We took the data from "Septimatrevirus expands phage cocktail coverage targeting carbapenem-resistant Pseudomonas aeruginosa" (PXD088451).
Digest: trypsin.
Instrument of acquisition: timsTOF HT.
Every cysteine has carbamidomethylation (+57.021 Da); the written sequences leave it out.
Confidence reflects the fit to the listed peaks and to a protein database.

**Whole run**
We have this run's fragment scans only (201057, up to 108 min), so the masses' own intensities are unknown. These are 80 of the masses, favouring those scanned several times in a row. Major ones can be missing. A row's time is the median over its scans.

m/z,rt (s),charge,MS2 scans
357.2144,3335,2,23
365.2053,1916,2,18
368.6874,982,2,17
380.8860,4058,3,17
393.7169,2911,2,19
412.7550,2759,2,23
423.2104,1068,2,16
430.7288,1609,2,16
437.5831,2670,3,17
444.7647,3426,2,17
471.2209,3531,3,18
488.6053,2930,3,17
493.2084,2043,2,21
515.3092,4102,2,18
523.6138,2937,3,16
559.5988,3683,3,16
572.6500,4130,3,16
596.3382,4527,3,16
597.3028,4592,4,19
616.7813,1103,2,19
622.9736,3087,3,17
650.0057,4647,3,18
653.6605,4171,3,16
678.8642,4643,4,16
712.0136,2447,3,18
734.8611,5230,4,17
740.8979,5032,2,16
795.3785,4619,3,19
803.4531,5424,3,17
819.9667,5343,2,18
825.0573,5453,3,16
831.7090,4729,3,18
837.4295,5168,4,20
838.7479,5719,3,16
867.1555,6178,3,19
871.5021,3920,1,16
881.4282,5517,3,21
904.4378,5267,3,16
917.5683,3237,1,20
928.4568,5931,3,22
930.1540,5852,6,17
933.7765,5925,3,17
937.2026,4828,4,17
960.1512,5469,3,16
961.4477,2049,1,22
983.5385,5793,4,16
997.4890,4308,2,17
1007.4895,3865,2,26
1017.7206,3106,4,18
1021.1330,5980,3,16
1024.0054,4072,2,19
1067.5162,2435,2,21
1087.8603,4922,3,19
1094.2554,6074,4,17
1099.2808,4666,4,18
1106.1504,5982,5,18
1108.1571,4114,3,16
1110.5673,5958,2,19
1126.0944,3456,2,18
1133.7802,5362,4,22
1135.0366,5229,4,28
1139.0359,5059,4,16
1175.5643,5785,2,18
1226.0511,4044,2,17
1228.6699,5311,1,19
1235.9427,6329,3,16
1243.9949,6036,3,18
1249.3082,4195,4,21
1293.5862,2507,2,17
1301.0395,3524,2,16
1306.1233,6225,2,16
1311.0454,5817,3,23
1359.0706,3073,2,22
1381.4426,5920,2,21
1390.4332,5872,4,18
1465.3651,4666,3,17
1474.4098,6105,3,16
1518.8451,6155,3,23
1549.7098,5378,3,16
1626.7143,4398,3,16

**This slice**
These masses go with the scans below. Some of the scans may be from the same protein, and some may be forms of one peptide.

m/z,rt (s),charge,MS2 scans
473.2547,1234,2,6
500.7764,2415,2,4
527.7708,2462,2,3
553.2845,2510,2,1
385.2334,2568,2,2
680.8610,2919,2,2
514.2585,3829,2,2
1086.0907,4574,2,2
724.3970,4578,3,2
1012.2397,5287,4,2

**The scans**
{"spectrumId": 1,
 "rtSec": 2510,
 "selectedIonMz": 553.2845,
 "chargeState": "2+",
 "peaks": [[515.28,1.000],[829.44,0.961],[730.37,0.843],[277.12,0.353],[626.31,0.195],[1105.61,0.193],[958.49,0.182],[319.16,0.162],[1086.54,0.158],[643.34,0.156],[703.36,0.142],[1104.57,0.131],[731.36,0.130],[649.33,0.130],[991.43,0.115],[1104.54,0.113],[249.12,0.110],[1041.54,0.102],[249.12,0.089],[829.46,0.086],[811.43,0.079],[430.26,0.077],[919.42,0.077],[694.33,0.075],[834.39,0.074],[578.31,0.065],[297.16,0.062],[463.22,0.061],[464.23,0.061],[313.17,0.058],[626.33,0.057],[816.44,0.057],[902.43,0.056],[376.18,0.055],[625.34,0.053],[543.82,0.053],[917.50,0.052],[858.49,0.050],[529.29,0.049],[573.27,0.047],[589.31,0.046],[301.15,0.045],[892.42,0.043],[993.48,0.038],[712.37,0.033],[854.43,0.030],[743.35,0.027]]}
Ions assigned: {"515.28": "y5", "829.44": "y8", "730.37": "y7", "277.12": "b2", "626.31": "y6-17", "958.49": "y9", "319.16": "y3", "643.34": "y6", "249.12": "a2", "811.43": "y8-18", "463.22": "b4", "313.17": "y6-18^2", "902.43": "b8", "376.18": "b3", "625.34": "y6-18", "573.27": "b5-18", "301.15": "y3-18", "712.37": "y7-18"}
Leading candidate: FEVSQPVDGK, probability 99%

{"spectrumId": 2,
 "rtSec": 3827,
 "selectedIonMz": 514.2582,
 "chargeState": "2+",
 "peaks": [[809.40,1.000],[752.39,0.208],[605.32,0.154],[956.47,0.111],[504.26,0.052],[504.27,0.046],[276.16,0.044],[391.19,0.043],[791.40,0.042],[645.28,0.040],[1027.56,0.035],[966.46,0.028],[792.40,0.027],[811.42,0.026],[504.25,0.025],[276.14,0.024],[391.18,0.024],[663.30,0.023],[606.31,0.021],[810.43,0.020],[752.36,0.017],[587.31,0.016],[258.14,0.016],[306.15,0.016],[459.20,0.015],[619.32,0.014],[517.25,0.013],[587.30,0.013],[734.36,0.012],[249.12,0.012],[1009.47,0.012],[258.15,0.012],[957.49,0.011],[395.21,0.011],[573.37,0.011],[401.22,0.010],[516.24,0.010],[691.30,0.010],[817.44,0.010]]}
Ions assigned: {"809.40": "y7", "752.39": "y6", "605.32": "y5", "956.47": "y8", "504.27": "y4", "276.16": "y2", "391.19": "y3", "791.40": "y7-18", "276.14": "b3", "752.36": "b7", "306.15": "internal-GFT", "587.30": "y5-18", "734.36": "b7-18", "249.12": "internal-FT", "258.15": "y2-18"}
Leading candidate: AFGFTLDEK, probability 99%

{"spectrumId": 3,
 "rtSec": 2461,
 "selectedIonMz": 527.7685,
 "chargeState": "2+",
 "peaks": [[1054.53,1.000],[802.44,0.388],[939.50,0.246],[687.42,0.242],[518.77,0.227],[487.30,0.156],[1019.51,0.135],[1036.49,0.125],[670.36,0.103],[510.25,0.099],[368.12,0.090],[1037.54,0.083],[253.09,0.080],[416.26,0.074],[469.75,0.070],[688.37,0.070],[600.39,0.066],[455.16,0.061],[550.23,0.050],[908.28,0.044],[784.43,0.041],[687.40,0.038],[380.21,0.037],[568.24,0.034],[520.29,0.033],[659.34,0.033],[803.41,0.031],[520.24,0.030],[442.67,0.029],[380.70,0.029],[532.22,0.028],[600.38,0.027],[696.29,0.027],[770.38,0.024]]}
Ions assigned: {"1054.53": "parent", "802.44": "y8", "939.50": "y9", "687.42": "y7", "518.77": "parent-18^2", "487.30": "y5", "368.12": "b3", "253.09": "b2", "416.26": "y4", "455.16": "b4", "550.23": "b5-18", "784.43": "y8-18", "568.24": "b5", "600.38": "y6", "696.29": "b7"}
Leading candidate: DHDSLAGLAR, probability 99%

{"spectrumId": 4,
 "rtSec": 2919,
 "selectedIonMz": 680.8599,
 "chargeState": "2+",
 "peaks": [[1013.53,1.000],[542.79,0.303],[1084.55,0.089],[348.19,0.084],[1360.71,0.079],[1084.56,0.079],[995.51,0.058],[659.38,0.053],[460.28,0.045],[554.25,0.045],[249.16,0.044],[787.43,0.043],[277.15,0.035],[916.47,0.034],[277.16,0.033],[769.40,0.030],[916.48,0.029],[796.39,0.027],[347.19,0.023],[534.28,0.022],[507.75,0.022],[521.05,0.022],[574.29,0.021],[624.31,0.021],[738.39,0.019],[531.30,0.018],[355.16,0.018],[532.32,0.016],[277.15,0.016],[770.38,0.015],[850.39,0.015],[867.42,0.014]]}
Ions assigned: {"1013.53": "y9", "542.79": "y10^2", "348.19": "b3", "1360.71": "parent", "1084.56": "y10", "995.51": "y9-18", "659.38": "y6", "460.28": "y4", "554.25": "internal-PEQQA", "249.16": "a2", "787.43": "y7", "277.15": "b2", "916.47": "y8", "347.19": "y3", "534.28": "y10-17^2", "574.29": "b5", "624.31": "y11^2", "531.30": "y5"}
Leading candidate: LYAPEQQALEAK, probability 99%

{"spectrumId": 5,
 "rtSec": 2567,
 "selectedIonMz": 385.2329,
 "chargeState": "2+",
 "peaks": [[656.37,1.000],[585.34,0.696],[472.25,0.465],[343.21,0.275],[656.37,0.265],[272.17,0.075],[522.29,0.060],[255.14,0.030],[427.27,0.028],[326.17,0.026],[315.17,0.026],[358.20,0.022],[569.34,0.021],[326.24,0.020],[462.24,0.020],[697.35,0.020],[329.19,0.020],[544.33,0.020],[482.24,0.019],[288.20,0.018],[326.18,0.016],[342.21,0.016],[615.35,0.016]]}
Ions assigned: {"656.37": "y6", "585.34": "y5", "472.25": "y4", "343.21": "y3", "272.17": "y2", "255.14": "y2-17", "326.18": "y3-17"}
Leading candidate: IAIEAPR, probability 80%; LALEAPR, probability 20%
The I/L forms fit the peaks equally well.

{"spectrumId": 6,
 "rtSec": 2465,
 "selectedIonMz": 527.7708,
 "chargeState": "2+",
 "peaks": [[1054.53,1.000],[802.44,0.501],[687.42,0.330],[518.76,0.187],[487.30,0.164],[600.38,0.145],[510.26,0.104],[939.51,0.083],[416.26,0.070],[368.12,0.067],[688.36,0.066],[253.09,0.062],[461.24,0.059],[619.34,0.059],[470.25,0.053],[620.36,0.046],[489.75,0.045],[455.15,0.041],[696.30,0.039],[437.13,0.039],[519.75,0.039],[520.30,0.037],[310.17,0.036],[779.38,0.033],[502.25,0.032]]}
The same precursor as scan 3 and at about the same time. The peaks in common include that scan's b4, b7, y4, y5, y6, y7, y8 and y9.
Ions assigned: {"1054.53": "parent", "802.44": "y8", "687.42": "y7", "518.76": "parent-18^2", "487.30": "y5", "600.38": "y6", "939.51": "y9", "416.26": "y4", "368.12": "b3", "253.09": "b2", "461.24": "y9-18^2", "470.25": "y9^2", "455.15": "b4", "696.30": "b7"}
Leading candidate: DHDSLAGLAR, probability 99%

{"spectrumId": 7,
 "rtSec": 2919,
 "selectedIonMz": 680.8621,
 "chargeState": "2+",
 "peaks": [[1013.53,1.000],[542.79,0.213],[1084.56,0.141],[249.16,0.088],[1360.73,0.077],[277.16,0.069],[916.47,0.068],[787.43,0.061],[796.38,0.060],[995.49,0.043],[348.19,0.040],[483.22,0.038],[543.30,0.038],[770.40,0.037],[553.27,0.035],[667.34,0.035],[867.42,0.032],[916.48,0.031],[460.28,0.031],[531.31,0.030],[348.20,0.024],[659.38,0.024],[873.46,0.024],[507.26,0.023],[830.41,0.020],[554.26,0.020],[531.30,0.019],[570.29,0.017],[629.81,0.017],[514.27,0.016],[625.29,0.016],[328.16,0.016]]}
Same precursor as scan 4 and at about the same time. The peaks in common include that scan's y4, y5, y6, y7, y8, y9, y10 and y10^2.
Ions assigned: {"1013.53": "y9", "542.79": "y10^2", "1084.56": "y10", "249.16": "a2", "277.16": "b2", "916.47": "y8", "787.43": "y7", "348.19": "b3", "483.22": "internal-PEQQ", "770.40": "y7-17", "667.34": "internal-PEQQAL", "460.28": "y4", "531.31": "y5", "659.38": "y6", "507.26": "y9^2", "830.41": "b7", "328.16": "internal-QQA"}
Leading candidate: LYAPEQQALEAK, probability 99%

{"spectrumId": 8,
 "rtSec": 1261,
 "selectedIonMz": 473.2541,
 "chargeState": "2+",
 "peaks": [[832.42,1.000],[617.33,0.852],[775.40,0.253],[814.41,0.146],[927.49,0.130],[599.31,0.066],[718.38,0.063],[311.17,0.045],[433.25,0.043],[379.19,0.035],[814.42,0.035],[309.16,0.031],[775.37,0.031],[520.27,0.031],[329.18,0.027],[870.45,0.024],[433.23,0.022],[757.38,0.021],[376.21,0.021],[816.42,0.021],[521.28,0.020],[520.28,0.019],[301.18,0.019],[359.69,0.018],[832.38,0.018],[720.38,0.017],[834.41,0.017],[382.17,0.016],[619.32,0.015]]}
Ions assigned: {"832.42": "y9", "617.33": "y6", "775.40": "y8", "814.41": "y9-18", "599.31": "y6-18", "718.38": "y7", "311.17": "b4-18", "433.25": "y4", "379.19": "y8-18^2", "309.16": "y6^2", "520.27": "y5", "329.18": "b4", "757.38": "y8-18", "376.21": "y3", "301.18": "a4", "359.69": "y7^2"}
Leading candidate: IGGTPSGTQK, probability 99%

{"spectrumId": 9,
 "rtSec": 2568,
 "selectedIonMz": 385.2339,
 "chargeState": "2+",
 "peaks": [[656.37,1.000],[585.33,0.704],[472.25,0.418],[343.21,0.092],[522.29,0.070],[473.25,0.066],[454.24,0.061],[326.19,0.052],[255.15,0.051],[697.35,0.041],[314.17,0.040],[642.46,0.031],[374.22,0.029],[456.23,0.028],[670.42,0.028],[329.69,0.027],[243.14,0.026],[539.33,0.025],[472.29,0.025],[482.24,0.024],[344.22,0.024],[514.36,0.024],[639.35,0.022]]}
Ions assigned: {"656.37": "y6", "585.33": "y5", "472.25": "y4", "343.21": "y3", "454.24": "y4-18", "326.19": "y3-17", "255.15": "y2-17", "314.17": "internal-AIE", "243.14": "internal-IE", "639.35": "y6-17"}
Leading candidate: IAIEAPR, probability 75%; LALEAPR, probability 20%
The I/L forms fit the peaks equally well.

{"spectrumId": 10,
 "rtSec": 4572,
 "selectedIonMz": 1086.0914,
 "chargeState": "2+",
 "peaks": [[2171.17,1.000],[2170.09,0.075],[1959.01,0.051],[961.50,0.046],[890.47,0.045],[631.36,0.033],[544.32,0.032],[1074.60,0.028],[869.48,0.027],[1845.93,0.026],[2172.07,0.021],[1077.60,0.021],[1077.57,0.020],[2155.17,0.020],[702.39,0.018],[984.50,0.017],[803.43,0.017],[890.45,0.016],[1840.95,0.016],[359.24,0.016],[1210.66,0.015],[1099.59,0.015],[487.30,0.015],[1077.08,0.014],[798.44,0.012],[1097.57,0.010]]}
Ions assigned: {"2171.17": "parent", "1959.01": "y20", "961.50": "y11", "890.47": "y10", "631.36": "y7", "544.32": "y6", "1074.60": "y12", "869.48": "b8", "1845.93": "y19", "1077.57": "parent-17^2", "702.39": "y8", "984.50": "b9", "803.43": "y9", "359.24": "y3", "1210.66": "b11", "487.30": "y5", "1077.08": "parent-18^2", "798.44": "b7", "1097.57": "b10"}
Leading candidate: LVLEQTNADLLASTASGGALAR, probability 99%

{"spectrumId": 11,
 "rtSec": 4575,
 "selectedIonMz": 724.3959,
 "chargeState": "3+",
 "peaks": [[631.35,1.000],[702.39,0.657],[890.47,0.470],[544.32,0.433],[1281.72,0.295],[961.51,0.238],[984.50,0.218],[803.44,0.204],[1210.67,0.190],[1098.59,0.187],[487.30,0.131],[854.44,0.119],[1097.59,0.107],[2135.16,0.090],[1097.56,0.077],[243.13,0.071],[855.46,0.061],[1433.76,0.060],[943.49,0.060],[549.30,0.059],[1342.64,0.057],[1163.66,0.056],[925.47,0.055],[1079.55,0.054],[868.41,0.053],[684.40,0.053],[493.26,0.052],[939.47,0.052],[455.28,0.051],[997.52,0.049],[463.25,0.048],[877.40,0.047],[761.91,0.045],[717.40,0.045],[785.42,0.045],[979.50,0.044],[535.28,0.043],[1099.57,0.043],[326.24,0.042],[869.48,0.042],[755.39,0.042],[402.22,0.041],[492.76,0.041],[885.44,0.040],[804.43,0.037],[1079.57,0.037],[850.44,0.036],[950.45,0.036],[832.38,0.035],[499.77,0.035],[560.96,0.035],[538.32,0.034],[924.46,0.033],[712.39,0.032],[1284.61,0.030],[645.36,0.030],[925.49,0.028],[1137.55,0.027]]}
Same neutral mass as scan 10, in a different charge state and at about the same time. The peaks in common include that scan's b11, y5, y6, y7, y8, y9, y10 and y11.
Ions assigned: {"631.35": "y7", "702.39": "y8", "890.47": "y10", "544.32": "y6", "1281.72": "b12", "961.51": "y11", "984.50": "b9", "803.44": "y9", "1210.67": "b11", "487.30": "y5", "1097.59": "b10", "243.13": "internal-LE", "943.49": "y11-18", "684.40": "b6", "455.28": "b4", "785.42": "y9-18", "326.24": "b3", "869.48": "b8", "402.22": "y9^2", "1079.57": "b10-18", "850.44": "y18-17^2"}
Leading candidate: LVLEQTNADLLASTASGGALAR, probability 99%

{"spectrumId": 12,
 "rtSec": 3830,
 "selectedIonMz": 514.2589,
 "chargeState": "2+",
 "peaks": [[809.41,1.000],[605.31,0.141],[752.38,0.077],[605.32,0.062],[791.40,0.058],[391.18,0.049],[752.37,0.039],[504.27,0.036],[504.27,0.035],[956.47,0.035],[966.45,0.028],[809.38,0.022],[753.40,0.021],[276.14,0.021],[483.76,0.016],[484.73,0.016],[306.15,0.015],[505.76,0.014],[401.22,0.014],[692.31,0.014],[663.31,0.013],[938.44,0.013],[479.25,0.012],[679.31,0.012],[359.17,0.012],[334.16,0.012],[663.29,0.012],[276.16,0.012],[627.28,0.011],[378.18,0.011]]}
Same precursor as scan 2 and at about the same time. Shared peaks include that scan's b7, y2, y3, y4, y5, y6, y7 and y8.
Ions assigned: {"809.41": "y7", "605.31": "y5", "752.38": "y6", "791.40": "y7-18", "391.18": "y3", "752.37": "b7", "504.27": "y4", "956.47": "y8", "276.14": "b3", "306.15": "internal-GFT", "276.16": "y2"}
Leading candidate: AFGFTLDEK, probability 99%

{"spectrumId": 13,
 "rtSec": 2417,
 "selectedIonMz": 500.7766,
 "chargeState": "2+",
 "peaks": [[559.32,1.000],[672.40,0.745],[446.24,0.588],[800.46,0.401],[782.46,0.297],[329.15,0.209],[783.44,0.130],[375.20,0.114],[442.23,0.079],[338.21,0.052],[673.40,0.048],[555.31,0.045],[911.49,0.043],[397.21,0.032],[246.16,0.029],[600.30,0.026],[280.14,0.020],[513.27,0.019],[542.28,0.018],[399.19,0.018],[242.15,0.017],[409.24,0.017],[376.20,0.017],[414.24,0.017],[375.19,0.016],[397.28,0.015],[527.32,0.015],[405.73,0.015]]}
Ions assigned: {"559.32": "y5", "672.40": "y6", "446.24": "y4", "800.46": "y7", "782.46": "y7-18", "329.15": "b3", "783.44": "y7-17", "375.20": "y3", "442.23": "b4", "555.31": "b5", "911.49": "y8-18", "246.16": "y2", "527.32": "a5"}
Leading candidate: AEQLIAEAR, probability 99%

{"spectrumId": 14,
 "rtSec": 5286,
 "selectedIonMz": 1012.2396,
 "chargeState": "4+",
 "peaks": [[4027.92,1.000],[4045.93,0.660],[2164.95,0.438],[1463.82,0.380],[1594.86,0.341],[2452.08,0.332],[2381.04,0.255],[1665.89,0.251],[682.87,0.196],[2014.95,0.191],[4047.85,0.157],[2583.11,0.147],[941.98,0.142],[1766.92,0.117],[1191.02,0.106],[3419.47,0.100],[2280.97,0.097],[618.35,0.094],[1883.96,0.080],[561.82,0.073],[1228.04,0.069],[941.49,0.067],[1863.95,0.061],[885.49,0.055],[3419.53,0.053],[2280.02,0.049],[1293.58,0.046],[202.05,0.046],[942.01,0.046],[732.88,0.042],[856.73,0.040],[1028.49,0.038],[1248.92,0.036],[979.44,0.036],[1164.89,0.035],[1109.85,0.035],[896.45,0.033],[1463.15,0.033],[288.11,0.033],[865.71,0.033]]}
Ions assigned: {"4045.93": "parent", "2164.95": "y19", "1463.82": "b13", "1594.86": "b14", "2452.08": "y22", "2381.04": "y21", "1665.89": "b15", "682.87": "b12^2", "2583.11": "y23", "1766.92": "b16", "1191.02": "y21^2", "618.35": "b11^2", "561.82": "b10^2", "941.49": "b17^2", "1863.95": "b17-18", "2280.02": "y20"}
Leading candidate: LLVNDPDKQVLEVMATDPVTFHPDEDGYDAAQAFER, probability 60%; other, probability 40%

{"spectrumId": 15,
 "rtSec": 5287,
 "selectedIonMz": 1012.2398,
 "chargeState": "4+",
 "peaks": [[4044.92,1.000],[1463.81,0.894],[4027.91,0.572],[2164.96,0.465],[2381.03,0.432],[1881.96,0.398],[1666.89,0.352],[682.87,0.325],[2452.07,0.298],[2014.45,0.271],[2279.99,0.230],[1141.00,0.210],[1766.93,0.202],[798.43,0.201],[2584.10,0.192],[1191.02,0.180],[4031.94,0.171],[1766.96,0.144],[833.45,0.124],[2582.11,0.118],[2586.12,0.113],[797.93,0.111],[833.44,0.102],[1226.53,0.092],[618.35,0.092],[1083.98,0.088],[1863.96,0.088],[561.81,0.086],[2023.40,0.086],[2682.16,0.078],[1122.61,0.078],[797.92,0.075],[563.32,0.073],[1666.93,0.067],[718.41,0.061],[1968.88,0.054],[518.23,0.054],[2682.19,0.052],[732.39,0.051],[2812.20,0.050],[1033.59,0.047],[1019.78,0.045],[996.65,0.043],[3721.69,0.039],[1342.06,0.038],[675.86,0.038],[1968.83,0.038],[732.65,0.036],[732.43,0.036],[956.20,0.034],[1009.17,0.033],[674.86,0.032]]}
Ions assigned: {"1463.81": "b13", "2164.96": "y19", "2381.03": "y21", "1881.96": "b17", "682.87": "b12^2", "2452.07": "y22", "2279.99": "y20", "1766.93": "b16", "798.43": "b14^2 iso1", "1191.02": "y21^2", "833.45": "b15^2", "797.93": "b14^2", "1226.53": "y22^2", "618.35": "b11^2", "1863.96": "b17-18", "561.81": "b10^2", "1122.61": "b10", "2682.19": "y24", "1968.83": "y17"}
Leading candidate: LLVNDPDKQVLEVMATDPVTFHPDEDGYDAAQAFER, probability 90%

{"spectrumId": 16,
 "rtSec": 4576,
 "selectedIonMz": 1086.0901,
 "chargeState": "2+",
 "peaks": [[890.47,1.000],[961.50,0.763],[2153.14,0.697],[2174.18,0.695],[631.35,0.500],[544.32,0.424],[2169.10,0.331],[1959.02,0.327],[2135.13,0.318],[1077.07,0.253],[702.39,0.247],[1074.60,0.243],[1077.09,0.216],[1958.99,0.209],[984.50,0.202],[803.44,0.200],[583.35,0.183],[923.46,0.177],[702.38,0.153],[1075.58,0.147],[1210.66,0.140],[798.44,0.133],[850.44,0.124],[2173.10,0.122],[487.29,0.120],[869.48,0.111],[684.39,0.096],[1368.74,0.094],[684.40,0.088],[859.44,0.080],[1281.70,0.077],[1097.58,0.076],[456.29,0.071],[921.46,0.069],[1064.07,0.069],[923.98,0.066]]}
The same neutral mass as scan 11, at another charge and at about the same time. Recurring here: that scan's b12, y5, y6, y7, y8, y9, y10 and y11.
Ions assigned: {"890.47": "y10", "961.50": "y11", "631.35": "y7", "544.32": "y6", "1959.02": "y20", "1077.07": "parent-18^2", "702.39": "y8", "1074.60": "y12", "984.50": "b9", "803.44": "y9", "583.35": "b5", "923.46": "y19^2", "1210.66": "b11", "798.44": "b7", "850.44": "y18-17^2", "487.29": "y5", "869.48": "b8", "684.39": "b6", "1368.74": "b13", "1281.70": "b12", "1097.58": "b10"}
Leading candidate: LVLEQTNADLLASTASGGALAR, probability 99%

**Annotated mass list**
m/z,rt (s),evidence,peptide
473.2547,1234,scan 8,IGGTPSGTQK
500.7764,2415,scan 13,AEQLIAEAR
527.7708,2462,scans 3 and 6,DHDSLAGLAR
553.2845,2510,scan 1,FEVSQPVDGK
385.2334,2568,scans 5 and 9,IAIEAPR (I or L uncertain)
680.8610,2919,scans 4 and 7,LYAPEQQALEAK
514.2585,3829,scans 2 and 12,AFGFTLDEK
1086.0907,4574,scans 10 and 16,LVLEQTNADLLASTASGGALAR
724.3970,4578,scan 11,LVLEQTNADLLASTASGGALAR
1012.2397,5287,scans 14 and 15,LLVNDPDKQVLEVMATDPVTFHPDEDGYDAAQAFER